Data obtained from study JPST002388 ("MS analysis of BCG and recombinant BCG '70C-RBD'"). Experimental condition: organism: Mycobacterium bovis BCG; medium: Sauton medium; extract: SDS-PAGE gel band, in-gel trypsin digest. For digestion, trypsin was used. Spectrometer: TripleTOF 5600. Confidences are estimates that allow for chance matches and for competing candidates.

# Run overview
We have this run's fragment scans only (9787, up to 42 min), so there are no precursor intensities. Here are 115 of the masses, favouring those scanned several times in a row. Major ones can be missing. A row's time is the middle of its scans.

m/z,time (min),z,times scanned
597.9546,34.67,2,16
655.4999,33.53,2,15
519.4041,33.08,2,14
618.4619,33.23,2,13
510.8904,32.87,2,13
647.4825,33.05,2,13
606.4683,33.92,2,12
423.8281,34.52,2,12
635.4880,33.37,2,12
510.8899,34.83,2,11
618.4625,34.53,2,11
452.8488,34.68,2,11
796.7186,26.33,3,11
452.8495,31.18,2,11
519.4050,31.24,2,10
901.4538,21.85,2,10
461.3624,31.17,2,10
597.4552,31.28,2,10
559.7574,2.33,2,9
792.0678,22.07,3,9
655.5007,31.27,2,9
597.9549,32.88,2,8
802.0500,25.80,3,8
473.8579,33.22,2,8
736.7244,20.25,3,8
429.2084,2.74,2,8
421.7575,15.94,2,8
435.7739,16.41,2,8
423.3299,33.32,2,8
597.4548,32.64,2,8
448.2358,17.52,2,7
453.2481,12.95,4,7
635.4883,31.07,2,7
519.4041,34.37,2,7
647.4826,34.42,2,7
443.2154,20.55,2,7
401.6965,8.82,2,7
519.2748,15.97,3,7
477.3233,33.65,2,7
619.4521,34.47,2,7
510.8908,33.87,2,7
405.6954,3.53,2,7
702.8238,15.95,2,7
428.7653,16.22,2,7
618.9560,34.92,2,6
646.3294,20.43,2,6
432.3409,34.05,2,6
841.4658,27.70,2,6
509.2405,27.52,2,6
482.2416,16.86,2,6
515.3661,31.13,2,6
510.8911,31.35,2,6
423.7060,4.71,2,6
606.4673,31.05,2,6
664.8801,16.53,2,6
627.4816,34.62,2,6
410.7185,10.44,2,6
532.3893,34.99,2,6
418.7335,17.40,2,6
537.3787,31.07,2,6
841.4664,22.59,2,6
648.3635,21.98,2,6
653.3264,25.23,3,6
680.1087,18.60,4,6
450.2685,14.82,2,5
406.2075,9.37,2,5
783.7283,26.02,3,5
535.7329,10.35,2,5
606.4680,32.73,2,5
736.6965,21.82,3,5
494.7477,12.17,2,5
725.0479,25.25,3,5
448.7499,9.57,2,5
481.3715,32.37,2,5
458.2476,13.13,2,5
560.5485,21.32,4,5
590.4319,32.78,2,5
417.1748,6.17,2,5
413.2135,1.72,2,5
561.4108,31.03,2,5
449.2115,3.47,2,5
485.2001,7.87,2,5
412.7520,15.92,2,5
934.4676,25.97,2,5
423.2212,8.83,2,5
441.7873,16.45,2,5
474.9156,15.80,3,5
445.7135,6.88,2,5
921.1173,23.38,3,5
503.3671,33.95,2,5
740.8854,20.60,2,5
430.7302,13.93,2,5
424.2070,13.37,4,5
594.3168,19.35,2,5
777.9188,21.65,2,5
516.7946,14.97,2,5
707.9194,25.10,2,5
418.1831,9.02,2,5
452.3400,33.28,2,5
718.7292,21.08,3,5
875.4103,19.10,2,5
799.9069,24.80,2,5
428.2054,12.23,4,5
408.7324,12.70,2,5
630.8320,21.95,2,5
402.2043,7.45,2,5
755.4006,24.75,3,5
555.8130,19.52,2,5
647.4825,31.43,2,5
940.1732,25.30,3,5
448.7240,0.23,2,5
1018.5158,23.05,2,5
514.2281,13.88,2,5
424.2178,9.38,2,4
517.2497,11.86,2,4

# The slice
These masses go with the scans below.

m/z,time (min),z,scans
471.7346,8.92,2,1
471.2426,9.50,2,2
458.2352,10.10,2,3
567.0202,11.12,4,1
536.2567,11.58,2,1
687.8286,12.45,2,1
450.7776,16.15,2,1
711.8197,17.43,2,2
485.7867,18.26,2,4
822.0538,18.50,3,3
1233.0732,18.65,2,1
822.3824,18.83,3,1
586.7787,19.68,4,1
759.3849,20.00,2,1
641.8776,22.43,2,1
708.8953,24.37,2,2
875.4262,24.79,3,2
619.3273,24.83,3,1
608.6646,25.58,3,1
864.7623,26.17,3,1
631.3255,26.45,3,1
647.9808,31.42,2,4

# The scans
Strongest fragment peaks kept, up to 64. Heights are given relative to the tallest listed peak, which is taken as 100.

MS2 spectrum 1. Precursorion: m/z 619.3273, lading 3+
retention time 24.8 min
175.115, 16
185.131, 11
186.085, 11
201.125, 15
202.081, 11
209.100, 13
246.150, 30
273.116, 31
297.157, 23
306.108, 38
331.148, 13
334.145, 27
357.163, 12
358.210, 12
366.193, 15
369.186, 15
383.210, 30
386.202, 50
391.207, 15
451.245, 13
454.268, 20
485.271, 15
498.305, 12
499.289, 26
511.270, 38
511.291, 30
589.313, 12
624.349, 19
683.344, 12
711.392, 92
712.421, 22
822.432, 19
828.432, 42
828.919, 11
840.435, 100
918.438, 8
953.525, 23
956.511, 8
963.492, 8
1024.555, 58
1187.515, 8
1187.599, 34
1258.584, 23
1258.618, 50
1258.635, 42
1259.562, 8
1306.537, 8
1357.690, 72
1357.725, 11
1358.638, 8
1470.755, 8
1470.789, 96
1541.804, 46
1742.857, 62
ID: ISNALVAM[+31.9898]AIESLGAHAR (confidence 90%)
Labelled peaks:
175.115, 16 y1
185.131, 11 int(AL)
186.085, 11 int(NA)
201.125, 15 b2
202.081, 11 int(SN)
209.100, 13 int(AH)
246.150, 30 y2
273.116, 31 int(SNA)
297.157, 23 b3-H2O
306.108, 38 int(AM[+31.9898]A)
331.148, 13 unknown
334.145, 27 int(VAM[+31.9898])
357.163, 12 unknown
358.210, 12 a4
366.193, 15 y3-NH3
369.186, 15 b4-NH3
383.210, 30 y3
386.202, 50 b4
391.207, 15 unknown
451.245, 13 unknown
454.268, 20 y4
485.271, 15 unknown
498.305, 12 unknown
499.289, 26 b5
511.270, 38 y5
511.291, 30 unknown
589.313, 12 unknown
624.349, 19 y6
683.344, 12 unknown
711.392, 92 y7
712.421, 22 unknown
822.432, 19 y8-H2O
828.432, 42 y16^2
828.919, 11 unknown
840.435, 100 y8
918.438, 8 unknown
953.525, 23 y9
956.511, 8 unknown
963.492, 8 unknown
1024.555, 58 y10
1187.515, 8 unknown
1187.599, 34 y11
1258.584, 23 unknown
1258.618, 50 y12
1258.635, 42 unknown
1259.562, 8 unknown
1306.537, 8 unknown
1357.690, 72 y13
1357.725, 11 unknown
1358.638, 8 unknown
1470.755, 8 unknown
1470.789, 96 y14
1541.804, 46 y15
1742.857, 62 y17

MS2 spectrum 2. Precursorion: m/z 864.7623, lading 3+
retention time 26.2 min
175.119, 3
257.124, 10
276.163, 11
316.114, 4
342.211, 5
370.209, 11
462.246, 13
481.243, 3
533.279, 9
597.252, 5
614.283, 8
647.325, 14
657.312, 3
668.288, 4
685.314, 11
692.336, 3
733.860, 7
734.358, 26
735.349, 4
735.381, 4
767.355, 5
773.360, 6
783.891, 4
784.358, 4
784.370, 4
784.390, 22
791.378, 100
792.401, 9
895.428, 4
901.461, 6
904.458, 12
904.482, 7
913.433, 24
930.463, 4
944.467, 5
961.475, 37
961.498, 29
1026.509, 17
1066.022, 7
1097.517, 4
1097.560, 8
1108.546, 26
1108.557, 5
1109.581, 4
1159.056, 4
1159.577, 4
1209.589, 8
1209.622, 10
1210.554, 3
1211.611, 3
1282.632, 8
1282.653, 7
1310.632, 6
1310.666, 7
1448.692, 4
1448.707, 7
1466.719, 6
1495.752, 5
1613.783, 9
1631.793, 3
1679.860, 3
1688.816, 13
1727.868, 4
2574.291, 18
ID: AANIDEAVEIANATTFGLGSNAWTR (confidence 99%)
Labelled peaks:
175.119, 3 y1
257.124, 10 b3
276.163, 11 y2
316.114, 4 int(DEA)
342.211, 5 a4
370.209, 11 b4
462.246, 13 y3
481.243, 3 y9^2
533.279, 9 y4
597.252, 5 b6-NH3
614.283, 8 b6
647.325, 14 y5
657.312, 3 a7
668.288, 4 b7-NH3
685.314, 11 b7
692.336, 3 unknown
733.860, 7 unknown
734.358, 26 y6
735.349, 4 unknown
735.381, 4 unknown
767.355, 5 b8-NH3
773.360, 6 y7-H2O
783.891, 4 y15^2
784.358, 4 unknown
784.370, 4 unknown
784.390, 22 b8
791.378, 100 y7
792.401, 9 unknown
895.428, 4 b9-H2O
901.461, 6 unknown
904.458, 12 y8
904.482, 7 unknown
913.433, 24 b9
930.463, 4 unknown
944.467, 5 y9-NH3
961.475, 37 y9
961.498, 29 unknown
1026.509, 17 b10
1066.022, 7 unknown
1097.517, 4 unknown
1097.560, 8 b11
1108.546, 26 unknown
1108.557, 5 y10
1109.581, 4 unknown
1159.056, 4 unknown
1159.577, 4 y22-H2O^2
1209.589, 8 y11
1209.622, 10 unknown
1210.554, 3 unknown
1211.611, 3 b12
1282.632, 8 b13
1282.653, 7 unknown
1310.632, 6 y12
1310.666, 7 unknown
1448.692, 4 unknown
1448.707, 7 unknown
1466.719, 6 b15-H2O
1495.752, 5 y14
1613.783, 9 b16-H2O
1631.793, 3 b16
1679.860, 3 y16
1688.816, 13 b17
1727.868, 4 unknown
2574.291, 18 unknown

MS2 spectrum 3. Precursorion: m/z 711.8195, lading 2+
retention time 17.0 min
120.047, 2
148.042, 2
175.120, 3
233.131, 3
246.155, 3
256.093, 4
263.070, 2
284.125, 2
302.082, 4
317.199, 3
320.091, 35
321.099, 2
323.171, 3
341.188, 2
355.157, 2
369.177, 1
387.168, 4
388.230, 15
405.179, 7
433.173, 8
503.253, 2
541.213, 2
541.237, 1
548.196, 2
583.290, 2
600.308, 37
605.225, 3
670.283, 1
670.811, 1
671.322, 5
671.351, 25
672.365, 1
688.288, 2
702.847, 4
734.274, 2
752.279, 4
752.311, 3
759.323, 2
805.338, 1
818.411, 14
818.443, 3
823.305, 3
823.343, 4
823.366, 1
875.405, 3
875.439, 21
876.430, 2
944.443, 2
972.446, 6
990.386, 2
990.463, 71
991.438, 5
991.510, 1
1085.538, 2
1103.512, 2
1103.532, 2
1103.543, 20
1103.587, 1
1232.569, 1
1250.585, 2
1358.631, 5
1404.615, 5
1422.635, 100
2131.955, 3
ID: GDM[+15.9949]IN[+0.9840]GFAPDAAAR (confidence 99%)
Labelled peaks:
120.047, 2 unknown
148.042, 2 unknown
175.120, 3 y1
233.131, 3 unknown
246.155, 3 y2
256.093, 4 b3-CH4SO
263.070, 2 int(DM[+15.9949])
284.125, 2 int(APD)
302.082, 4 b3-H2O
317.199, 3 y3
320.091, 35 b3
321.099, 2 b3 iso1
323.171, 3 unknown
341.188, 2 unknown
355.157, 2 int(APDA)
369.177, 1 b4-CH4SO
387.168, 4 unknown
388.230, 15 y4
405.179, 7 a4
433.173, 8 b4
503.253, 2 y5
541.213, 2 unknown
541.237, 1 unknown
548.196, 2 b5
583.290, 2 y6-NH3
600.308, 37 y6
605.225, 3 b6
670.283, 1 unknown
670.811, 1 unknown
671.322, 5 unknown
671.351, 25 y7
672.365, 1 y7 iso1
688.288, 2 b7-CH4SO
702.847, 4 unknown
734.274, 2 b7-H2O
752.279, 4 b7
752.311, 3 unknown
759.323, 2 b8-CH4SO
805.338, 1 b8-H2O
818.411, 14 y8
818.443, 3 unknown
823.305, 3 unknown
823.343, 4 b8
823.366, 1 unknown
875.405, 3 unknown
875.439, 21 y9
876.430, 2 y9 iso1
944.443, 2 unknown
972.446, 6 y10-H2O
990.386, 2 unknown
990.463, 71 y10
991.438, 5 unknown
991.510, 1 unknown
1085.538, 2 y11-H2O
1103.512, 2 unknown
1103.532, 2 unknown
1103.543, 20 y11
1103.587, 1 unknown
1232.569, 1 y12-H2O
1250.585, 2 y12
1358.631, 5 unknown
1404.615, 5 unknown
1422.635, 100 parent
2131.955, 3 unknown

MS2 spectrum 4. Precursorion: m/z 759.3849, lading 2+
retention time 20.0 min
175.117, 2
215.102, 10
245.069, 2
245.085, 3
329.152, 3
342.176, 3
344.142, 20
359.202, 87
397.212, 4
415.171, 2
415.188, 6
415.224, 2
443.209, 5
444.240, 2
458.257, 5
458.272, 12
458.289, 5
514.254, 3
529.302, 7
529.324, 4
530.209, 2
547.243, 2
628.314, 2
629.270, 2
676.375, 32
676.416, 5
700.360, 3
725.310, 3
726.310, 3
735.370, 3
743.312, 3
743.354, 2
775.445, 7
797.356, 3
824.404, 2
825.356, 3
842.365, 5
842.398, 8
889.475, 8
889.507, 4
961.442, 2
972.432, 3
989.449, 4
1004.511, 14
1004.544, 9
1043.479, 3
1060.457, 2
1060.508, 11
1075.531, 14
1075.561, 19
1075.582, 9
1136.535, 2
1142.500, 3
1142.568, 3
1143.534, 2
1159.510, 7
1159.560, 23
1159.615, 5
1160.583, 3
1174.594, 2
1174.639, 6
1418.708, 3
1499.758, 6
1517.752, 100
ID: VDEVADNVFAVPSR (confidence 99%)
Labelled peaks:
175.117, 2 y1
215.102, 10 b2
245.069, 2 unknown
245.085, 3 unknown
329.152, 3 unknown
342.176, 3 y3-NH3
344.142, 20 b3
359.202, 87 y3
397.212, 4 unknown
415.171, 2 unknown
415.188, 6 unknown
415.224, 2 a4
443.209, 5 b4
444.240, 2 unknown
458.257, 5 unknown
458.272, 12 y4
458.289, 5 unknown
514.254, 3 b5
529.302, 7 y5
529.324, 4 unknown
530.209, 2 unknown
547.243, 2 unknown
628.314, 2 unknown
629.270, 2 b6
676.375, 32 y6
676.416, 5 unknown
700.360, 3 unknown
725.310, 3 b7-H2O
726.310, 3 b7-NH3
735.370, 3 unknown
743.312, 3 b7
743.354, 2 unknown
775.445, 7 y7
797.356, 3 unknown
824.404, 2 b8-H2O
825.356, 3 b8-NH3
842.365, 5 unknown
842.398, 8 b8
889.475, 8 y8
889.507, 4 unknown
961.442, 2 unknown
972.432, 3 b9-NH3
989.449, 4 b9
1004.511, 14 y9
1004.544, 9 unknown
1043.479, 3 b10-NH3
1060.457, 2 unknown
1060.508, 11 b10
1075.531, 14 unknown
1075.561, 19 y10
1075.582, 9 unknown
1136.535, 2 unknown
1142.500, 3 unknown
1142.568, 3 b11-NH3
1143.534, 2 unknown
1159.510, 7 unknown
1159.560, 23 b11
1159.615, 5 unknown
1160.583, 3 unknown
1174.594, 2 unknown
1174.639, 6 y11
1418.708, 3 y13
1499.758, 6 unknown
1517.752, 100 parent

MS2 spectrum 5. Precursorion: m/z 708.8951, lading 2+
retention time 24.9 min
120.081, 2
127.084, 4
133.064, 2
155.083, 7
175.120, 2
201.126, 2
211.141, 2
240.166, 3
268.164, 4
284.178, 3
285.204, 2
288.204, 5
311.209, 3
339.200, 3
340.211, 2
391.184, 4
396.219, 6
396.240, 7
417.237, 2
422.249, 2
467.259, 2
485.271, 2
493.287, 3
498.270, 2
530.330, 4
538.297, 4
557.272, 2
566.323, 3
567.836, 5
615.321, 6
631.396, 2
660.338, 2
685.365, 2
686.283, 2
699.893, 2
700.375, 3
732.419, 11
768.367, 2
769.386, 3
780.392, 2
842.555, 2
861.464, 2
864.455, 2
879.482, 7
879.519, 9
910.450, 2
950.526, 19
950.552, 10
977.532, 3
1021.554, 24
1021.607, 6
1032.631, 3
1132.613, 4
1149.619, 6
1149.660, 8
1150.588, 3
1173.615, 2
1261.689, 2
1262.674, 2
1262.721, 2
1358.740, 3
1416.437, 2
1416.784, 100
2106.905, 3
ID: GPLQAAFTTLELR (confidence 99%)
Labelled peaks:
120.081, 2 immonium F
127.084, 4 a2
133.064, 2 unknown
155.083, 7 b2
175.120, 2 y1
201.126, 2 unknown
211.141, 2 unknown
240.166, 3 a3
268.164, 4 b3
284.178, 3 unknown
285.204, 2 unknown
288.204, 5 y2
311.209, 3 unknown
339.200, 3 int(PLQ)
340.211, 2 unknown
391.184, 4 unknown
396.219, 6 b4
396.240, 7 unknown
417.237, 2 y3
422.249, 2 unknown
467.259, 2 b5
485.271, 2 unknown
493.287, 3 unknown
498.270, 2 unknown
530.330, 4 y4
538.297, 4 b6
557.272, 2 unknown
566.323, 3 y10-H2O^2
567.836, 5 unknown
615.321, 6 unknown
631.396, 2 y5
660.338, 2 unknown
685.365, 2 b7
686.283, 2 unknown
699.893, 2 parent-H2O^2
700.375, 3 parent-NH3^2
732.419, 11 y6
768.367, 2 unknown
769.386, 3 b8-NH3
780.392, 2 unknown
842.555, 2 unknown
861.464, 2 y7-H2O
864.455, 2 unknown
879.482, 7 y7
879.519, 9 unknown
910.450, 2 unknown
950.526, 19 y8
950.552, 10 unknown
977.532, 3 unknown
1021.554, 24 y9
1021.607, 6 unknown
1032.631, 3 unknown
1132.613, 4 y10-NH3
1149.619, 6 y10
1149.660, 8 unknown
1150.588, 3 unknown
1173.615, 2 unknown
1261.689, 2 unknown
1262.674, 2 unknown
1262.721, 2 y11
1358.740, 3 unknown
1416.437, 2 unknown
1416.784, 100 parent
2106.905, 3 unknown

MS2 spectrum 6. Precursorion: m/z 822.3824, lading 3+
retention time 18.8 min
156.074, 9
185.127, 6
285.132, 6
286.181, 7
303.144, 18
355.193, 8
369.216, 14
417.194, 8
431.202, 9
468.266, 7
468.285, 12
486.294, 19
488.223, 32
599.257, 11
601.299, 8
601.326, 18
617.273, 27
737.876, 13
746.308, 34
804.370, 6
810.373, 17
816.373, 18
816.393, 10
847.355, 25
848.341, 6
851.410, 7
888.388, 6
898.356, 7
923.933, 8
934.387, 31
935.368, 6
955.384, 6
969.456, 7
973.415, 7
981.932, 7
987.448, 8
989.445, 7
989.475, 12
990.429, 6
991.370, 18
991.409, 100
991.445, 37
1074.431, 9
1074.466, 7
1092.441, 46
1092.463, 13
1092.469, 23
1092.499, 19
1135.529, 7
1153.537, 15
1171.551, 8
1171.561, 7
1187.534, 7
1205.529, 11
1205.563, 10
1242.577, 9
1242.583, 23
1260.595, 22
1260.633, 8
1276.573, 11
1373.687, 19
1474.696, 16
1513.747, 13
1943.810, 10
ID: IATTVDPN[+0.9840]SSTTALTGSTEEGQFH (confidence 95%)
Labelled peaks:
156.074, 9 y1
185.127, 6 b2
285.132, 6 y2-H2O
286.181, 7 b3
303.144, 18 y2
355.193, 8 unknown
369.216, 14 b4-H2O
417.194, 8 int(TTVD)
431.202, 9 y3
468.266, 7 unknown
468.285, 12 b5-H2O
486.294, 19 b5
488.223, 32 y4
599.257, 11 y5-H2O
601.299, 8 unknown
601.326, 18 b6
617.273, 27 y5
737.876, 13 unknown
746.308, 34 y6
804.370, 6 unknown
810.373, 17 unknown
816.373, 18 parent-H2O^3
816.393, 10 unknown
847.355, 25 y7
848.341, 6 unknown
851.410, 7 unknown
888.388, 6 unknown
898.356, 7 unknown
923.933, 8 y18-H2O^2
934.387, 31 y8
935.368, 6 unknown
955.384, 6 unknown
969.456, 7 b10-H2O
973.415, 7 y9-H2O
981.932, 7 y19-NH3^2
987.448, 8 b10
989.445, 7 unknown
989.475, 12 unknown
990.429, 6 y19^2
991.370, 18 unknown
991.409, 100 y9
991.445, 37 unknown
1074.431, 9 unknown
1074.466, 7 y10-H2O
1092.441, 46 unknown
1092.463, 13 y10
1092.469, 23 unknown
1092.499, 19 unknown
1135.529, 7 unknown
1153.537, 15 unknown
1171.551, 8 b12-H2O
1171.561, 7 unknown
1187.534, 7 y11-H2O
1205.529, 11 y11
1205.563, 10 unknown
1242.577, 9 unknown
1242.583, 23 b13-H2O
1260.595, 22 b13
1260.633, 8 unknown
1276.573, 11 y12
1373.687, 19 b14
1474.696, 16 b15
1513.747, 13 b16-H2O
1943.810, 10 unknown

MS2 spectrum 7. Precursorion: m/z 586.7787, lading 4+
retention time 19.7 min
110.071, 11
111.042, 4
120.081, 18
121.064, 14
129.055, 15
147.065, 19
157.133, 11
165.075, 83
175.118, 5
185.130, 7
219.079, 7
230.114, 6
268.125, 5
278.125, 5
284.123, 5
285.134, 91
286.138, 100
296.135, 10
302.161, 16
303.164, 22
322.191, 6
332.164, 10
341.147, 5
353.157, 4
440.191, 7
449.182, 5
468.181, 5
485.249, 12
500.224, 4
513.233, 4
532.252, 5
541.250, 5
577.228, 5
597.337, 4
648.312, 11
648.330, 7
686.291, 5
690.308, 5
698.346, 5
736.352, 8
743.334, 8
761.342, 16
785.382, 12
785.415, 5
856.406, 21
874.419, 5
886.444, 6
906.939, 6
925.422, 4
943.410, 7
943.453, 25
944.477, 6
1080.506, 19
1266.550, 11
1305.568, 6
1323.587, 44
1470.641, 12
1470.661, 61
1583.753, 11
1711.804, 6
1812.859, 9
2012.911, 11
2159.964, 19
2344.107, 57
ID: ALM[+15.9949]AETGAIFGGEHSAHYYFR (confidence 90%)
Labelled peaks:
110.071, 11 immonium H
111.042, 4 unknown
120.081, 18 immonium F
121.064, 14 unknown
129.055, 15 unknown
147.065, 19 unknown
157.133, 11 a2
165.075, 83 unknown
175.118, 5 y1
185.130, 7 b2
219.079, 7 int(M[+15.9949]A)
230.114, 6 int(TGA)
268.125, 5 unknown
278.125, 5 int(HSA-H2O)
284.123, 5 unknown
285.134, 91 unknown
286.138, 100 y6^3
296.135, 10 int(HSA)
302.161, 16 unknown
303.164, 22 unknown
322.191, 6 y2
332.164, 10 b3
341.147, 5 unknown
353.157, 4 unknown
440.191, 7 unknown
449.182, 5 unknown
468.181, 5 unknown
485.249, 12 y3
500.224, 4 unknown
513.233, 4 unknown
532.252, 5 b5
541.250, 5 unknown
577.228, 5 unknown
597.337, 4 unknown
648.312, 11 y4
648.330, 7 unknown
686.291, 5 unknown
690.308, 5 b7
698.346, 5 unknown
736.352, 8 unknown
743.334, 8 b8-H2O
761.342, 16 b8
785.382, 12 y5
785.415, 5 unknown
856.406, 21 y6
874.419, 5 b9
886.444, 6 unknown
906.939, 6 y16^2
925.422, 4 y7-H2O
943.410, 7 unknown
943.453, 25 y7
944.477, 6 unknown
1080.506, 19 y8
1266.550, 11 y10
1305.568, 6 y11-H2O
1323.587, 44 y11
1470.641, 12 unknown
1470.661, 61 y12
1583.753, 11 y13
1711.804, 6 y15
1812.859, 9 y16
2012.911, 11 y18
2159.964, 19 y19
2344.107, 57 parent

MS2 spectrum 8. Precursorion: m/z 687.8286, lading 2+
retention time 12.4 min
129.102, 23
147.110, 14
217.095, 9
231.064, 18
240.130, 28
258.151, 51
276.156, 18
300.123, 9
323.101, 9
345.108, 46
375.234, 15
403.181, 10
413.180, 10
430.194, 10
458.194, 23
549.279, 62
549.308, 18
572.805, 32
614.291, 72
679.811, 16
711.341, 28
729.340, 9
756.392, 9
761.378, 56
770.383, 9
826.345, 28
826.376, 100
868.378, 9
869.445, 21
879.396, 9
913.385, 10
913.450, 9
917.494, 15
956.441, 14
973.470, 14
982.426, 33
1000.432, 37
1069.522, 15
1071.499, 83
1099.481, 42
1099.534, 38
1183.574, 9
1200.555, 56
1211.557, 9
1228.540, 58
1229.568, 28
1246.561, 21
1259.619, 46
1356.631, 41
ID: DDNLRPN[+0.9840]SSVEK (confidence 99%)
Labelled peaks:
129.102, 23 y1-H2O
147.110, 14 y1
217.095, 9 unknown
231.064, 18 b2
240.130, 28 unknown
258.151, 51 y2-H2O
276.156, 18 y2
300.123, 9 int(PN[+0.9840]S)
323.101, 9 unknown
345.108, 46 b3
375.234, 15 y3
403.181, 10 int(SSVE)
413.180, 10 unknown
430.194, 10 a4
458.194, 23 b4
549.279, 62 y5
549.308, 18 unknown
572.805, 32 y10^2
614.291, 72 b5
679.811, 16 unknown
711.341, 28 b6
729.340, 9 unknown
756.392, 9 unknown
761.378, 56 y7
770.383, 9 unknown
826.345, 28 unknown
826.376, 100 b7
868.378, 9 unknown
869.445, 21 unknown
879.396, 9 unknown
913.385, 10 b8
913.450, 9 unknown
917.494, 15 y8
956.441, 14 unknown
973.470, 14 unknown
982.426, 33 b9-H2O
1000.432, 37 b9
1069.522, 15 unknown
1071.499, 83 a10
1099.481, 42 b10
1099.534, 38 unknown
1183.574, 9 unknown
1200.555, 56 a11
1211.557, 9 b11-NH3
1228.540, 58 b11
1229.568, 28 unknown
1246.561, 21 unknown
1259.619, 46 y11
1356.631, 41 unknown

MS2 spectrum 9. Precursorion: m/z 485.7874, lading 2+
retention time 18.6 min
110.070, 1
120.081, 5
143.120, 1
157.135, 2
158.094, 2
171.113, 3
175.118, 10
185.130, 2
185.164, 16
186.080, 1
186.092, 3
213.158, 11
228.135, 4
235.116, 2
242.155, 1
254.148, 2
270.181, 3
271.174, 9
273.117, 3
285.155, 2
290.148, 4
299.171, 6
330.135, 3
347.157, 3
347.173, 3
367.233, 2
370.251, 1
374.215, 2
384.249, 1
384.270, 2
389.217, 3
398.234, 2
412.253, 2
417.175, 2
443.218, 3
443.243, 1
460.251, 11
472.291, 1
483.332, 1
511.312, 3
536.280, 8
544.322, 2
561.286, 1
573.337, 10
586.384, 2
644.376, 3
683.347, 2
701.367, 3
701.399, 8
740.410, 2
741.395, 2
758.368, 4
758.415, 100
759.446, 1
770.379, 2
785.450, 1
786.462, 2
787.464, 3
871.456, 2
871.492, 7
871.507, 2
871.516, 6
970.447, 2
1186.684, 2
ID: VLGGAILGDR (confidence 99%)
Labelled peaks:
110.070, 1 unknown
120.081, 5 unknown
143.120, 1 int(LG-CO)
157.135, 2 int(AI-CO)
158.094, 2 y1-NH3
171.113, 3 int(LG)
175.118, 10 y1
185.130, 2 int(AI)
185.164, 16 a2
186.080, 1 unknown
186.092, 3 unknown
213.158, 11 b2
228.135, 4 int(LGG)
235.116, 2 unknown
242.155, 1 unknown
254.148, 2 unknown
270.181, 3 b3
271.174, 9 unknown
273.117, 3 y2-NH3
285.155, 2 unknown
290.148, 4 y2
299.171, 6 int(LGGA)
330.135, 3 y3-NH3
347.157, 3 unknown
347.173, 3 y3
367.233, 2 unknown
370.251, 1 unknown
374.215, 2 unknown
384.249, 1 unknown
384.270, 2 unknown
389.217, 3 unknown
398.234, 2 b5
412.253, 2 unknown
417.175, 2 unknown
443.218, 3 y4-NH3
443.243, 1 unknown
460.251, 11 y4
472.291, 1 unknown
483.332, 1 a6
511.312, 3 b6
536.280, 8 unknown
544.322, 2 unknown
561.286, 1 unknown
573.337, 10 y5
586.384, 2 unknown
644.376, 3 y6
683.347, 2 unknown
701.367, 3 unknown
701.399, 8 y7
740.410, 2 y8-H2O
741.395, 2 y8-NH3
758.368, 4 unknown
758.415, 100 y8
759.446, 1 unknown
770.379, 2 unknown
785.450, 1 unknown
786.462, 2 unknown
787.464, 3 unknown
871.456, 2 unknown
871.492, 7 unknown
871.507, 2 y9
871.516, 6 unknown
970.447, 2 unknown
1186.684, 2 unknown

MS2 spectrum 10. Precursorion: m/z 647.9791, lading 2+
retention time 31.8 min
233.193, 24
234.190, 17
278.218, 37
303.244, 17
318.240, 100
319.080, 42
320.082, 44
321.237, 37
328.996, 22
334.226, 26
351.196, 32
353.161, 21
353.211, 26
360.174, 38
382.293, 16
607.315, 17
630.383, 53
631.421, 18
ID: not identified

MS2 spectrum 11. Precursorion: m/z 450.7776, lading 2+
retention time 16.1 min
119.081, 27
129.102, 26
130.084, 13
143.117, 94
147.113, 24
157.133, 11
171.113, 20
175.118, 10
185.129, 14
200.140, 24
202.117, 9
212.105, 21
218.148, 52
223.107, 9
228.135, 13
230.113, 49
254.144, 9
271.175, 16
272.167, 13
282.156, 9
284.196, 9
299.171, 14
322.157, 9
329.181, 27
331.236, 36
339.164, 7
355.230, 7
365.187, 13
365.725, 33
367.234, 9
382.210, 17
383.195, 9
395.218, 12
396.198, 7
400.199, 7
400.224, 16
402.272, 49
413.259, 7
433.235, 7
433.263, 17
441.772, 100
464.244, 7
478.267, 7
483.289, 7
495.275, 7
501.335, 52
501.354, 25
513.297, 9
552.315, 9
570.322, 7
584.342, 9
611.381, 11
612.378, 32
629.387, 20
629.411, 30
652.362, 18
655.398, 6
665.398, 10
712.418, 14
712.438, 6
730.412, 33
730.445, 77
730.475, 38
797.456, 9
ID: GLTQVALAK (confidence 99%)
Labelled peaks:
119.081, 27 unknown
129.102, 26 y1-H2O
130.084, 13 y1-NH3
143.117, 94 a2
147.113, 24 y1
157.133, 11 int(AL-CO)
171.113, 20 b2
175.118, 10 unknown
185.129, 14 int(AL)
200.140, 24 y2-H2O
202.117, 9 int(TQ-CO)
212.105, 21 int(TQ-H2O)
218.148, 52 y2
223.107, 9 unknown
228.135, 13 int(QV)
230.113, 49 int(TQ)
254.144, 9 b3-H2O
271.175, 16 unknown
272.167, 13 b3
282.156, 9 unknown
284.196, 9 int(VAL)
299.171, 14 int(QVA)
322.157, 9 unknown
329.181, 27 int(TQV)
331.236, 36 y3
339.164, 7 unknown
355.230, 7 int(VALA)
365.187, 13 unknown
365.725, 33 y7^2
367.234, 9 unknown
382.210, 17 b4-H2O
383.195, 9 b4-NH3
395.218, 12 unknown
396.198, 7 unknown
400.199, 7 unknown
400.224, 16 b4
402.272, 49 y4
413.259, 7 y8-H2O^2
433.235, 7 unknown
433.263, 17 unknown
441.772, 100 parent-H2O^2
464.244, 7 unknown
478.267, 7 unknown
483.289, 7 unknown
495.275, 7 unknown
501.335, 52 y5
501.354, 25 unknown
513.297, 9 unknown
552.315, 9 b6-H2O
570.322, 7 b6
584.342, 9 unknown
611.381, 11 unknown
612.378, 32 y6-NH3
629.387, 20 y6
629.411, 30 unknown
652.362, 18 unknown
655.398, 6 unknown
665.398, 10 b7-H2O
712.418, 14 unknown
712.438, 6 y7-H2O
730.412, 33 unknown
730.445, 77 y7
730.475, 38 unknown
797.456, 9 unknown

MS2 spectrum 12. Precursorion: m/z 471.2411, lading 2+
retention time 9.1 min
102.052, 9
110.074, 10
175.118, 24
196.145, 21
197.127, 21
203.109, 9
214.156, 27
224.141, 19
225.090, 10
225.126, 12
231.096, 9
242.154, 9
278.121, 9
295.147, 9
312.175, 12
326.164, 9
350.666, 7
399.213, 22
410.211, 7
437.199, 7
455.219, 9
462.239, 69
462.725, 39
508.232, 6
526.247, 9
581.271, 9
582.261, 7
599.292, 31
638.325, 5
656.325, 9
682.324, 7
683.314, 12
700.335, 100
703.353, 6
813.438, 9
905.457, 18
ID: QLTEASHR (confidence 99%)
Labelled peaks:
102.052, 9 immonium E
110.074, 10 unknown
175.118, 24 y1
196.145, 21 unknown
197.127, 21 unknown
203.109, 9 unknown
214.156, 27 a2
224.141, 19 b2-H2O
225.090, 10 unknown
225.126, 12 b2-NH3
231.096, 9 int(TE)
242.154, 9 b2
278.121, 9 unknown
295.147, 9 y2-NH3
312.175, 12 y2
326.164, 9 b3-NH3
350.666, 7 y6^2
399.213, 22 y3
410.211, 7 unknown
437.199, 7 unknown
455.219, 9 b4-NH3
462.239, 69 parent-H2O^2
462.725, 39 parent-NH3^2
508.232, 6 unknown
526.247, 9 b5-NH3
581.271, 9 y5-H2O
582.261, 7 y5-NH3
599.292, 31 y5
638.325, 5 unknown
656.325, 9 unknown
682.324, 7 y6-H2O
683.314, 12 y6-NH3
700.335, 100 y6
703.353, 6 unknown
813.438, 9 y7
905.457, 18 unknown

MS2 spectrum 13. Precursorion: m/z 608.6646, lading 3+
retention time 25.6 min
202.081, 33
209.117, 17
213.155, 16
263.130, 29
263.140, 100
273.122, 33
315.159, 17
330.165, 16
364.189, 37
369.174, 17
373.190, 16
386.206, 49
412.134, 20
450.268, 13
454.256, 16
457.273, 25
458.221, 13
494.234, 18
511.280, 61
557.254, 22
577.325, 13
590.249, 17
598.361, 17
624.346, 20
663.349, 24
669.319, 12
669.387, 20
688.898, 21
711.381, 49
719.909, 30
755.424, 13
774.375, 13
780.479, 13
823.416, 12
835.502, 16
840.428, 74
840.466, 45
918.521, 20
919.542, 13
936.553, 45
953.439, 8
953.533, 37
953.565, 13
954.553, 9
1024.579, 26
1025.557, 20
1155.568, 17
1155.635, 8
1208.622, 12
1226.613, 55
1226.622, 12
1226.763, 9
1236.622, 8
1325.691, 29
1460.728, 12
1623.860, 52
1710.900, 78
Compared with scan 1, this peptide measures about 31.99 Da lighter. The peaks in common include scan 1's b4, y4, y5, y6, y7, y8 and y9. Moved by the same mass: scan 1's y12 to 1226.622, y13 to 1325.691, y17 to 1710.900.
ID: ISNALVAMAIESLGAHAR (confidence 99%)
Labelled peaks:
202.081, 33 int(SN)
209.117, 17 unknown
213.155, 16 int(LV)
263.130, 29 unknown
263.140, 100 unknown
273.122, 33 int(SNA)
315.159, 17 b3
330.165, 16 int(IES)
364.189, 37 unknown
369.174, 17 b4-NH3
373.190, 16 int(VAMA)
386.206, 49 b4
412.134, 20 unknown
450.268, 13 unknown
454.256, 16 y4
457.273, 25 unknown
458.221, 13 unknown
494.234, 18 y5-NH3
511.280, 61 y5
557.254, 22 unknown
577.325, 13 unknown
590.249, 17 unknown
598.361, 17 b6
624.346, 20 y6
663.349, 24 y13^2
669.319, 12 unknown
669.387, 20 b7
688.898, 21 unknown
711.381, 49 y7
719.909, 30 y14^2
755.424, 13 y15^2
774.375, 13 unknown
780.479, 13 unknown
823.416, 12 y8-NH3
835.502, 16 unknown
840.428, 74 y8
840.466, 45 unknown
918.521, 20 unknown
919.542, 13 unknown
936.553, 45 unknown
953.439, 8 unknown
953.533, 37 y9
953.565, 13 unknown
954.553, 9 unknown
1024.579, 26 y10
1025.557, 20 unknown
1155.568, 17 y11
1155.635, 8 unknown
1208.622, 12 y12-H2O
1226.613, 55 unknown
1226.622, 12 y12
1226.763, 9 unknown
1236.622, 8 unknown
1325.691, 29 y13
1460.728, 12 unknown
1623.860, 52 y16
1710.900, 78 y17

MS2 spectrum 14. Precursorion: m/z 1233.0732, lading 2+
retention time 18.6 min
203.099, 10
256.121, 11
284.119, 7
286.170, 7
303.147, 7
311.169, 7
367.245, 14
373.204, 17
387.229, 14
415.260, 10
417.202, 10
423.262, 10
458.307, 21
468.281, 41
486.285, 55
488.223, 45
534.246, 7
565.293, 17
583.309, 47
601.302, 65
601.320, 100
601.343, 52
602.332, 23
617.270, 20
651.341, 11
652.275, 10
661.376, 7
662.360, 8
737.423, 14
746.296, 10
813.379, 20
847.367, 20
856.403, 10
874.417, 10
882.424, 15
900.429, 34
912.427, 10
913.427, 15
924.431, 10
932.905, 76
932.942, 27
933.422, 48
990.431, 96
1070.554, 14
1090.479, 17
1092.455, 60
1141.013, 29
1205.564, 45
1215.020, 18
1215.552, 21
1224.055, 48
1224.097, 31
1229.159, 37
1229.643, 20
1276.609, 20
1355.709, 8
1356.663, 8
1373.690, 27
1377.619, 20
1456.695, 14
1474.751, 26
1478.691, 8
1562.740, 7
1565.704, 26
Same neutral mass as scan 6, at another charge and at about the same time. Shared peaks include that scan's b14, y2, y4, y5, y6, y7, y10 and y19^2.
ID: IATTVDPN[+0.9840]SSTTALTGSTEEGQFH (confidence 95%)
Labelled peaks:
203.099, 10 int(TT)
256.121, 11 unknown
284.119, 7 unknown
286.170, 7 b3
303.147, 7 y2
311.169, 7 unknown
367.245, 14 unknown
373.204, 17 int(ATTV)
387.229, 14 b4
415.260, 10 unknown
417.202, 10 int(TTVD)
423.262, 10 unknown
458.307, 21 unknown
468.281, 41 b5-H2O
486.285, 55 b5
488.223, 45 y4
534.246, 7 unknown
565.293, 17 unknown
583.309, 47 b6-H2O
601.302, 65 unknown
601.320, 100 b6
601.343, 52 unknown
602.332, 23 b6 iso1
617.270, 20 y5
651.341, 11 unknown
652.275, 10 unknown
661.376, 7 unknown
662.360, 8 unknown
737.423, 14 unknown
746.296, 10 y6
813.379, 20 b8
847.367, 20 y7
856.403, 10 unknown
874.417, 10 unknown
882.424, 15 b9-H2O
900.429, 34 b9
912.427, 10 unknown
913.427, 15 unknown
924.431, 10 y18-NH3^2
932.905, 76 y18^2
932.942, 27 unknown
933.422, 48 unknown
990.431, 96 y19^2
1070.554, 14 unknown
1090.479, 17 y21^2
1092.455, 60 y10
1141.013, 29 y22^2
1205.564, 45 y11
1215.020, 18 unknown
1215.552, 21 unknown
1224.055, 48 parent-H2O^2
1224.097, 31 unknown
1229.159, 37 unknown
1229.643, 20 unknown
1276.609, 20 y12
1355.709, 8 b14-H2O
1356.663, 8 b14-NH3
1373.690, 27 b14
1377.619, 20 y13
1456.695, 14 b15-H2O
1474.751, 26 b15
1478.691, 8 y14
1562.740, 7 unknown
1565.704, 26 y15

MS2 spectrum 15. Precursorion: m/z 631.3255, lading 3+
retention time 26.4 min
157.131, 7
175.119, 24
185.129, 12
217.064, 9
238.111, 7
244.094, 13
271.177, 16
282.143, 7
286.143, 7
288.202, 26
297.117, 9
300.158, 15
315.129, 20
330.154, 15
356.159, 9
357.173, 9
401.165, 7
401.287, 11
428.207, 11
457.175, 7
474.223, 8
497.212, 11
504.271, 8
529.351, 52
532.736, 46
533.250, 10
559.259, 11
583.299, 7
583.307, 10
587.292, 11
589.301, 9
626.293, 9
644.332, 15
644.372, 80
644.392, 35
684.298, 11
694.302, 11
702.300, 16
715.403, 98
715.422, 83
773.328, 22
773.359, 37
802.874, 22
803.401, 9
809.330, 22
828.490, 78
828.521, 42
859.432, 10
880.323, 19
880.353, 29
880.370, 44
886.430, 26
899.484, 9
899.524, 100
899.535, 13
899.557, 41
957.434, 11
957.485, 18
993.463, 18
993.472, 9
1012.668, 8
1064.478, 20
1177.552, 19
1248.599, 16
ID: unassigned

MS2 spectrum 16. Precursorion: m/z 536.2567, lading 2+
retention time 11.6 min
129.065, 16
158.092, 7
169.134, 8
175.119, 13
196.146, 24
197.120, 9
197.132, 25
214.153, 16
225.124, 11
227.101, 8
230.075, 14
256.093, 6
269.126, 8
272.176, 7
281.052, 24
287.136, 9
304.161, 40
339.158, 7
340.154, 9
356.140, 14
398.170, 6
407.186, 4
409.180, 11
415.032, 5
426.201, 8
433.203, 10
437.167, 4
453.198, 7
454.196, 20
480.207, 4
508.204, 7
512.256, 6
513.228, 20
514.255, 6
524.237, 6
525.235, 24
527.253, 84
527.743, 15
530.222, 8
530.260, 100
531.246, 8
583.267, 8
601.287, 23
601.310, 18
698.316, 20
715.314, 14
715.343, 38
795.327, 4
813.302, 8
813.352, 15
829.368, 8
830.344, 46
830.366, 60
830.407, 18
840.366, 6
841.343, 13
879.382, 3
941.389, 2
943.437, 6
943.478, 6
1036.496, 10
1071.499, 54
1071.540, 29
ID: QIDNAPEER (confidence 99%)
Labelled peaks:
129.065, 16 unknown
158.092, 7 y1-NH3
169.134, 8 unknown
175.119, 13 y1
196.146, 24 unknown
197.120, 9 unknown
197.132, 25 unknown
214.153, 16 a2
225.124, 11 b2-NH3
227.101, 8 int(PE)
230.075, 14 int(DN)
256.093, 6 unknown
269.126, 8 unknown
272.176, 7 unknown
281.052, 24 unknown
287.136, 9 y2-NH3
304.161, 40 y2
339.158, 7 b3-H2O
340.154, 9 b3-NH3
356.140, 14 int(PEE)
398.170, 6 int(DNAP)
407.186, 4 y7-NH3^2
409.180, 11 unknown
415.032, 5 unknown
426.201, 8 unknown
433.203, 10 y3
437.167, 4 unknown
453.198, 7 b4-H2O
454.196, 20 b4-NH3
480.207, 4 unknown
508.204, 7 unknown
512.256, 6 y4-H2O
513.228, 20 y4-NH3
514.255, 6 unknown
524.237, 6 b5-H2O
525.235, 24 b5-NH3
527.253, 84 parent-H2O^2
527.743, 15 parent-NH3^2
530.222, 8 unknown
530.260, 100 y4
531.246, 8 unknown
583.267, 8 y5-H2O
601.287, 23 y5
601.310, 18 unknown
698.316, 20 y6-NH3
715.314, 14 unknown
715.343, 38 y6
795.327, 4 unknown
813.302, 8 unknown
813.352, 15 y7-NH3
829.368, 8 unknown
830.344, 46 unknown
830.366, 60 y7
830.407, 18 unknown
840.366, 6 unknown
841.343, 13 unknown
879.382, 3 b8-H2O
941.389, 2 unknown
943.437, 6 y8
943.478, 6 unknown
1036.496, 10 unknown
1071.499, 54 parent
1071.540, 29 unknown

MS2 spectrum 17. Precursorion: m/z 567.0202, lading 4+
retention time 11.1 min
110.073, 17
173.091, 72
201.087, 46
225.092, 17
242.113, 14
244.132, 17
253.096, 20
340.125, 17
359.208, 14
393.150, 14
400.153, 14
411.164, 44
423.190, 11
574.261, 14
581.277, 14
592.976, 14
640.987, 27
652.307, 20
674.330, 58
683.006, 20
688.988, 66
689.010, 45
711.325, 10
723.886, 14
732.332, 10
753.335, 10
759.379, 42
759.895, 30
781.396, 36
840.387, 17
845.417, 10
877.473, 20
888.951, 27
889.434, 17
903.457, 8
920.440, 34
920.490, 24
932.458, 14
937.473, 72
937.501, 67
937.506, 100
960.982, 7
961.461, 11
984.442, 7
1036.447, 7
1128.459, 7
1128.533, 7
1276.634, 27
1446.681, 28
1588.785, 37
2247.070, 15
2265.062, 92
ID: AEGSGSSTAAVASHDPSHTRPSR (confidence 99%)
Labelled peaks:
110.073, 17 immonium H
173.091, 72 a2
201.087, 46 b2
225.092, 17 unknown
242.113, 14 unknown
244.132, 17 y2-H2O
253.096, 20 int(HD)
340.125, 17 int(SHD)
359.208, 14 y3
393.150, 14 unknown
400.153, 14 unknown
411.164, 44 int(ASHD)
423.190, 11 unknown
574.261, 14 unknown
581.277, 14 unknown
592.976, 14 y17^3
640.987, 27 y19^3
652.307, 20 unknown
674.330, 58 y12^2
683.006, 20 unknown
688.988, 66 y21^3
689.010, 45 unknown
711.325, 10 unknown
723.886, 14 y13^2
732.332, 10 unknown
753.335, 10 unknown
759.379, 42 y14^2
759.895, 30 unknown
781.396, 36 unknown
840.387, 17 unknown
845.417, 10 y16^2
877.473, 20 unknown
888.951, 27 y17^2
889.434, 17 unknown
903.457, 8 unknown
920.440, 34 unknown
920.490, 24 y8-NH3
932.458, 14 y18^2
937.473, 72 unknown
937.501, 67 y8
937.506, 100 unknown
960.982, 7 y19^2
961.461, 11 unknown
984.442, 7 unknown
1036.447, 7 unknown
1128.459, 7 unknown
1128.533, 7 unknown
1276.634, 27 y11
1446.681, 28 y13
1588.785, 37 y15
2247.070, 15 unknown
2265.062, 92 parent

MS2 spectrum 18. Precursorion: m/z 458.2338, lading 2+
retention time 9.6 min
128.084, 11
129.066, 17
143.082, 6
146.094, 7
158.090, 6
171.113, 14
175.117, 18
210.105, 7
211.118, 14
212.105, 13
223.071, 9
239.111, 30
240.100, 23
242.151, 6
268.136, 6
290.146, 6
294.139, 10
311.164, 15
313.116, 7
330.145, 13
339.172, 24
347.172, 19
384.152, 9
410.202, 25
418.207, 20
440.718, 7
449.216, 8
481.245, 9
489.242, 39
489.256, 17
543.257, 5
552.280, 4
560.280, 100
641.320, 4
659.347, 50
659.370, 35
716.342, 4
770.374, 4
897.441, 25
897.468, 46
ID: QQVAAAGDR (confidence 99%)
Labelled peaks:
128.084, 11 unknown
129.066, 17 int(AG)
143.082, 6 int(AA)
146.094, 7 unknown
158.090, 6 unknown
171.113, 14 int(VA)
175.117, 18 y1
210.105, 7 unknown
211.118, 14 unknown
212.105, 13 unknown
223.071, 9 unknown
239.111, 30 b2-H2O
240.100, 23 b2-NH3
242.151, 6 int(VAA)
268.136, 6 unknown
290.146, 6 y2
294.139, 10 unknown
311.164, 15 unknown
313.116, 7 unknown
330.145, 13 y3-NH3
339.172, 24 unknown
347.172, 19 y3
384.152, 9 unknown
410.202, 25 b4-NH3
418.207, 20 y4
440.718, 7 unknown
449.216, 8 unknown
481.245, 9 b5-NH3
489.242, 39 y5
489.256, 17 unknown
543.257, 5 y6-NH3
552.280, 4 b6-NH3
560.280, 100 y6
641.320, 4 unknown
659.347, 50 y7
659.370, 35 unknown
716.342, 4 unknown
770.374, 4 y8-NH3
897.441, 25 unknown
897.468, 46 unknown

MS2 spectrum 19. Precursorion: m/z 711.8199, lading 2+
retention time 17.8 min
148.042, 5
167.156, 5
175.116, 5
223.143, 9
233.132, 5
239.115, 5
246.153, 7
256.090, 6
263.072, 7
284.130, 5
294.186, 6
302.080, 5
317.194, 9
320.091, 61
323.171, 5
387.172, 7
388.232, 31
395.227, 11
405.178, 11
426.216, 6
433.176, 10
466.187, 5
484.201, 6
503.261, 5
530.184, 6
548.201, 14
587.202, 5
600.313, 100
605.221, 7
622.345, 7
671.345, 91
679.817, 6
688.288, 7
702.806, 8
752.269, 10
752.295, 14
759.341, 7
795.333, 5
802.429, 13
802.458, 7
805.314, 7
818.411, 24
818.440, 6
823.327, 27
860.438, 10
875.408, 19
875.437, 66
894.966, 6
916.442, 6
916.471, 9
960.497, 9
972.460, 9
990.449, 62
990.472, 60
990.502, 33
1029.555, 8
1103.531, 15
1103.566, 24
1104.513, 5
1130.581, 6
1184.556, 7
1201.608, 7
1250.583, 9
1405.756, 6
Same precursor as scan 3. Recurring here: that scan's y5, y6, y7, y8, y9, y10, y11 and y12.
ID: GDM[+15.9949]IN[+0.9840]GFAPDAAAR (confidence 99%)
Labelled peaks:
148.042, 5 unknown
167.156, 5 unknown
175.116, 5 y1
223.143, 9 unknown
233.132, 5 unknown
239.115, 5 unknown
246.153, 7 y2
256.090, 6 b3-CH4SO
263.072, 7 int(DM[+15.9949])
284.130, 5 unknown
294.186, 6 unknown
302.080, 5 b3-H2O
317.194, 9 y3
320.091, 61 b3
323.171, 5 unknown
387.172, 7 unknown
388.232, 31 y4
395.227, 11 unknown
405.178, 11 a4
426.216, 6 unknown
433.176, 10 b4
466.187, 5 unknown
484.201, 6 b5-CH4SO
503.261, 5 y5
530.184, 6 b5-H2O
548.201, 14 b5
587.202, 5 b6-H2O
600.313, 100 y6
605.221, 7 b6
622.345, 7 unknown
671.345, 91 y7
679.817, 6 parent-CH4SO^2
688.288, 7 b7-CH4SO
702.806, 8 parent-H2O^2
752.269, 10 unknown
752.295, 14 b7
759.341, 7 b8-CH4SO
795.333, 5 a8
802.429, 13 unknown
802.458, 7 unknown
805.314, 7 b8-H2O
818.411, 24 y8
818.440, 6 unknown
823.327, 27 b8
860.438, 10 unknown
875.408, 19 unknown
875.437, 66 y9
894.966, 6 unknown
916.442, 6 unknown
916.471, 9 unknown
960.497, 9 unknown
972.460, 9 y10-H2O
990.449, 62 unknown
990.472, 60 y10
990.502, 33 unknown
1029.555, 8 unknown
1103.531, 15 y11
1103.566, 24 unknown
1104.513, 5 unknown
1130.581, 6 unknown
1184.556, 7 unknown
1201.608, 7 unknown
1250.583, 9 y12
1405.756, 6 unknown

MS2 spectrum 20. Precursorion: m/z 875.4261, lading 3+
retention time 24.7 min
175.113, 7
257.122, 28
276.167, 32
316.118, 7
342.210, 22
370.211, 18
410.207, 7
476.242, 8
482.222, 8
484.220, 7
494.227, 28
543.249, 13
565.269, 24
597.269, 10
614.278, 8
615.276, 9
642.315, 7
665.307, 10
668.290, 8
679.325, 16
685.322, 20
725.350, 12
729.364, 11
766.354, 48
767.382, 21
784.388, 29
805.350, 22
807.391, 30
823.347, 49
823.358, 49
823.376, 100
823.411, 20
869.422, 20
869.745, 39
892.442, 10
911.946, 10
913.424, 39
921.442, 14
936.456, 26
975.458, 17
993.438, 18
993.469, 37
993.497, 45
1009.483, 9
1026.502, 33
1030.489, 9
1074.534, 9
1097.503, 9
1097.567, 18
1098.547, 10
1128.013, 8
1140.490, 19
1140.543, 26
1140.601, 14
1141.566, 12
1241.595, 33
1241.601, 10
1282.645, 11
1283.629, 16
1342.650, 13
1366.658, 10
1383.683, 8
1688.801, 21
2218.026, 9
Against scan 2, the neutral mass is about 31.99 Da heavier. Shared peaks include that scan's b8, b9, b10, b11, b13, b17, y1 and y2. Moved by the same mass: scan 2's y3 to 494.227, y4 to 565.269, y5 to 679.325, y6 to 766.354, y7 to 823.376.
ID: AANIDEAVEIANATTFGLGSNAW[+31.9898]TR (confidence 90%)
Labelled peaks:
175.113, 7 y1
257.122, 28 b3
276.167, 32 y2
316.118, 7 int(DEA)
342.210, 22 a4
370.211, 18 b4
410.207, 7 unknown
476.242, 8 y3-H2O
482.222, 8 unknown
484.220, 7 unknown
494.227, 28 y3
543.249, 13 unknown
565.269, 24 y4
597.269, 10 b6-NH3
614.278, 8 b6
615.276, 9 unknown
642.315, 7 unknown
665.307, 10 unknown
668.290, 8 b7-NH3
679.325, 16 y5
685.322, 20 b7
725.350, 12 unknown
729.364, 11 unknown
766.354, 48 y6
767.382, 21 b8-NH3
784.388, 29 b8
805.350, 22 y7-H2O
807.391, 30 unknown
823.347, 49 unknown
823.358, 49 unknown
823.376, 100 y7
823.411, 20 unknown
869.422, 20 parent-H2O^3
869.745, 39 parent-NH3^3
892.442, 10 unknown
911.946, 10 y17-H2O^2
913.424, 39 b9
921.442, 14 unknown
936.456, 26 y8
975.458, 17 y9-H2O
993.438, 18 unknown
993.469, 37 y9
993.497, 45 unknown
1009.483, 9 b10-NH3
1026.502, 33 b10
1030.489, 9 unknown
1074.534, 9 unknown
1097.503, 9 unknown
1097.567, 18 b11
1098.547, 10 unknown
1128.013, 8 y21^2
1140.490, 19 unknown
1140.543, 26 y10
1140.601, 14 unknown
1141.566, 12 y10 iso1
1241.595, 33 y11
1241.601, 10 unknown
1282.645, 11 b13
1283.629, 16 b13 iso1
1342.650, 13 y12
1366.658, 10 b14-NH3
1383.683, 8 b14
1688.801, 21 b17
2218.026, 9 unknown

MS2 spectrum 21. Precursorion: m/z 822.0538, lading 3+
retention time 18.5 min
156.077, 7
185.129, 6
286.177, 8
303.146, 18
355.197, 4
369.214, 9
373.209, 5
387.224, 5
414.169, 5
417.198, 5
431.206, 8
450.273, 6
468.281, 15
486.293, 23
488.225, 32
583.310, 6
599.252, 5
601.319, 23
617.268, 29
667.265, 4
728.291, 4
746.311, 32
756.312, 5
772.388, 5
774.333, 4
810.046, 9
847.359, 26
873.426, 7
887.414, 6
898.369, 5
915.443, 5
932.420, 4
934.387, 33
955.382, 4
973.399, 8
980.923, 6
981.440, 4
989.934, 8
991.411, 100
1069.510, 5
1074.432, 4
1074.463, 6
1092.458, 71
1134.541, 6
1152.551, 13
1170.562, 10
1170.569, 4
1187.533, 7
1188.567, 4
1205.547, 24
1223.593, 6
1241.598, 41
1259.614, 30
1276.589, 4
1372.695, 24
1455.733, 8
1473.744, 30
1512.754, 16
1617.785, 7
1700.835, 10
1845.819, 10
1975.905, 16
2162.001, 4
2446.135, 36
Against scan 6, this peptide measures about 0.99 Da lighter. Recurring here: that scan's y5, y6, y7, y8, y9, y10, y11 and y12. Moved by the same mass, divided by the ion's charge: scan 6's b13 to 1259.614, b14 to 1372.695, y19^2 to 989.934.
ID: IATTVDPNSSTTALTGSTEEGQFH (confidence 99%)
Labelled peaks:
156.077, 7 y1
185.129, 6 b2
286.177, 8 b3
303.146, 18 y2
355.197, 4 unknown
369.214, 9 b4-H2O
373.209, 5 int(ATTV)
387.224, 5 b4
414.169, 5 unknown
417.198, 5 int(TTVD)
431.206, 8 y3
450.273, 6 unknown
468.281, 15 b5-H2O
486.293, 23 b5
488.225, 32 y4
583.310, 6 b6-H2O
599.252, 5 y5-H2O
601.319, 23 b6
617.268, 29 y5
667.265, 4 unknown
728.291, 4 unknown
746.311, 32 y6
756.312, 5 unknown
772.388, 5 unknown
774.333, 4 unknown
810.046, 9 unknown
847.359, 26 y7
873.426, 7 unknown
887.414, 6 unknown
898.369, 5 unknown
915.443, 5 unknown
932.420, 4 y18^2
934.387, 33 y8
955.382, 4 unknown
973.399, 8 y9-H2O
980.923, 6 y19-H2O^2
981.440, 4 y19-H2O^2 iso1
989.934, 8 y19^2
991.411, 100 y9
1069.510, 5 b11-H2O
1074.432, 4 unknown
1074.463, 6 unknown
1092.458, 71 y10
1134.541, 6 unknown
1152.551, 13 unknown
1170.562, 10 b12-H2O
1170.569, 4 unknown
1187.533, 7 y11-H2O
1188.567, 4 b12
1205.547, 24 y11
1223.593, 6 unknown
1241.598, 41 b13-H2O
1259.614, 30 b13
1276.589, 4 y12
1372.695, 24 b14
1455.733, 8 b15-H2O
1473.744, 30 b15
1512.754, 16 b16-H2O
1617.785, 7 b17
1700.835, 10 b18-H2O
1845.819, 10 y18-H2O
1975.905, 16 unknown
2162.001, 4 b22
2446.135, 36 unknown

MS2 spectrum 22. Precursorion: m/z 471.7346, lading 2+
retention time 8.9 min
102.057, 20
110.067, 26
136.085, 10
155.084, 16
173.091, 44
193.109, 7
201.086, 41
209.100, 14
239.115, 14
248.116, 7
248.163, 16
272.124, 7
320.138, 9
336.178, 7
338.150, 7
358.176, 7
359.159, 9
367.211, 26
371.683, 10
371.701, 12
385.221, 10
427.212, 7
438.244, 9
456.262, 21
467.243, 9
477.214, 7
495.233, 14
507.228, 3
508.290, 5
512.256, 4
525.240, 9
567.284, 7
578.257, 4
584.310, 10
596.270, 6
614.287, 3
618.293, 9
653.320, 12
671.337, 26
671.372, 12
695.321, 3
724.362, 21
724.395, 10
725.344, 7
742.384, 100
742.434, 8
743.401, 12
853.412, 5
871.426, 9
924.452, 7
ID: AEASQAHTK (confidence 99%)
Labelled peaks:
102.057, 20 immonium E
110.067, 26 unknown
136.085, 10 unknown
155.084, 16 unknown
173.091, 44 a2
193.109, 7 unknown
201.086, 41 b2
209.100, 14 int(AH)
239.115, 14 int(HT)
248.116, 7 unknown
248.163, 16 y2
272.124, 7 b3
320.138, 9 unknown
336.178, 7 y6^2
338.150, 7 unknown
358.176, 7 int(ASQA)
359.159, 9 b4
367.211, 26 y3-H2O
371.683, 10 unknown
371.701, 12 y7^2
385.221, 10 y3
427.212, 7 y8-H2O^2
438.244, 9 y4-H2O
456.262, 21 y4
467.243, 9 unknown
477.214, 7 unknown
495.233, 14 unknown
507.228, 3 unknown
508.290, 5 unknown
512.256, 4 unknown
525.240, 9 unknown
567.284, 7 y5-NH3
578.257, 4 unknown
584.310, 10 y5
596.270, 6 unknown
614.287, 3 unknown
618.293, 9 unknown
653.320, 12 y6-H2O
671.337, 26 y6
671.372, 12 unknown
695.321, 3 b7
724.362, 21 y7-H2O
724.395, 10 unknown
725.344, 7 y7-NH3
742.384, 100 y7
742.434, 8 unknown
743.401, 12 unknown
853.412, 5 y8-H2O
871.426, 9 y8
924.452, 7 unknown

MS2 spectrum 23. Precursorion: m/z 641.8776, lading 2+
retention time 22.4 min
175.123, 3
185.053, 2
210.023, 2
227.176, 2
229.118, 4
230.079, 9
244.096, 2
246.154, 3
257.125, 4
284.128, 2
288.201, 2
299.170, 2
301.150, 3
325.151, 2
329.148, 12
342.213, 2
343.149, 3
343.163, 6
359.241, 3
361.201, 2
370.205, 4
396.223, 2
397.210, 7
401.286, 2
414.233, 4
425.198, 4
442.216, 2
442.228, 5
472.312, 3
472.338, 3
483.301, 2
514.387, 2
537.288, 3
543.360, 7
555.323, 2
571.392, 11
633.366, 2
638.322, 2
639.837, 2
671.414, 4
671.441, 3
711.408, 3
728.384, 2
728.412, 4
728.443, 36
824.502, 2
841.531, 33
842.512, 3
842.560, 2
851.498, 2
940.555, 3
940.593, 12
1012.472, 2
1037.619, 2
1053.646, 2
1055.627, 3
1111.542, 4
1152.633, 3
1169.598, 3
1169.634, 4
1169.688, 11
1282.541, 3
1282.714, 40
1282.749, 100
ID: IN[+0.9840]NVLGQALLAR (confidence 70%) or INN[+0.9840]VLGQALLAR (confidence 30%)
These differ only in where the modification sits.
Labelled peaks (top candidate):
175.123, 3 y1
185.053, 2 unknown
210.023, 2 unknown
227.176, 2 unknown
229.118, 4 b2
230.079, 9 unknown
244.096, 2 unknown
246.154, 3 y2
257.125, 4 int(GQA)
284.128, 2 unknown
288.201, 2 unknown
299.170, 2 int(LGQ)
301.150, 3 unknown
325.151, 2 b3-H2O
329.148, 12 int(N[+0.9840]NV)
342.213, 2 y3-NH3
343.149, 3 unknown
343.163, 6 b3
359.241, 3 y3
361.201, 2 unknown
370.205, 4 int(LGQA)
396.223, 2 unknown
397.210, 7 unknown
401.286, 2 unknown
414.233, 4 a4
425.198, 4 b4-NH3
442.216, 2 unknown
442.228, 5 b4
472.312, 3 y4
472.338, 3 unknown
483.301, 2 unknown
514.387, 2 unknown
537.288, 3 b5-H2O
543.360, 7 y5
555.323, 2 b5
571.392, 11 unknown
633.366, 2 parent-NH3^2
638.322, 2 unknown
639.837, 2 unknown
671.414, 4 y6
671.441, 3 unknown
711.408, 3 y7-NH3
728.384, 2 unknown
728.412, 4 unknown
728.443, 36 y7
824.502, 2 y8-NH3
841.531, 33 y8
842.512, 3 unknown
842.560, 2 unknown
851.498, 2 unknown
940.555, 3 unknown
940.593, 12 y9
1012.472, 2 unknown
1037.619, 2 b10
1053.646, 2 unknown
1055.627, 3 unknown
1111.542, 4 unknown
1152.633, 3 y11-NH3
1169.598, 3 unknown
1169.634, 4 unknown
1169.688, 11 y11
1282.541, 3 unknown
1282.714, 40 unknown
1282.749, 100 parent

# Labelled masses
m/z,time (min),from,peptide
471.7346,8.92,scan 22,AEASQAHTK
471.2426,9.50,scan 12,QLTEASHR
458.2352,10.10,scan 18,QQVAAAGDR
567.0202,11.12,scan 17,AEGSGSSTAAVASHDPSHTRPSR
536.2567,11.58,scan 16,QIDNAPEER
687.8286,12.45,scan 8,DDNLRPN[+0.9840]SSVEK
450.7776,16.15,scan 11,GLTQVALAK
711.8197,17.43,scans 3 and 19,GDM[+15.9949]IN[+0.9840]GFAPDAAAR
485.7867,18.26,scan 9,VLGGAILGDR
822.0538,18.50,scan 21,IATTVDPNSSTTALTGSTEEGQFH
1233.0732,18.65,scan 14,IATTVDPN[+0.9840]SSTTALTGSTEEGQFH
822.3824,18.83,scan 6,IATTVDPN[+0.9840]SSTTALTGSTEEGQFH
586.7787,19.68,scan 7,ALM[+15.9949]AETGAIFGGEHSAHYYFR
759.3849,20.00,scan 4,VDEVADNVFAVPSR
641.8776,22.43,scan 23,IN[+0.9840]NVLGQALLAR (site uncertain)
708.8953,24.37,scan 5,GPLQAAFTTLELR
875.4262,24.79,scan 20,AANIDEAVEIANATTFGLGSNAW[+31.9898]TR
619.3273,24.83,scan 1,ISNALVAM[+31.9898]AIESLGAHAR
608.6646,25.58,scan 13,ISNALVAMAIESLGAHAR
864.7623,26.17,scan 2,AANIDEAVEIANATTFGLGSNAWTR
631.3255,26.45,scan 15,unknown
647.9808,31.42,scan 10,unknown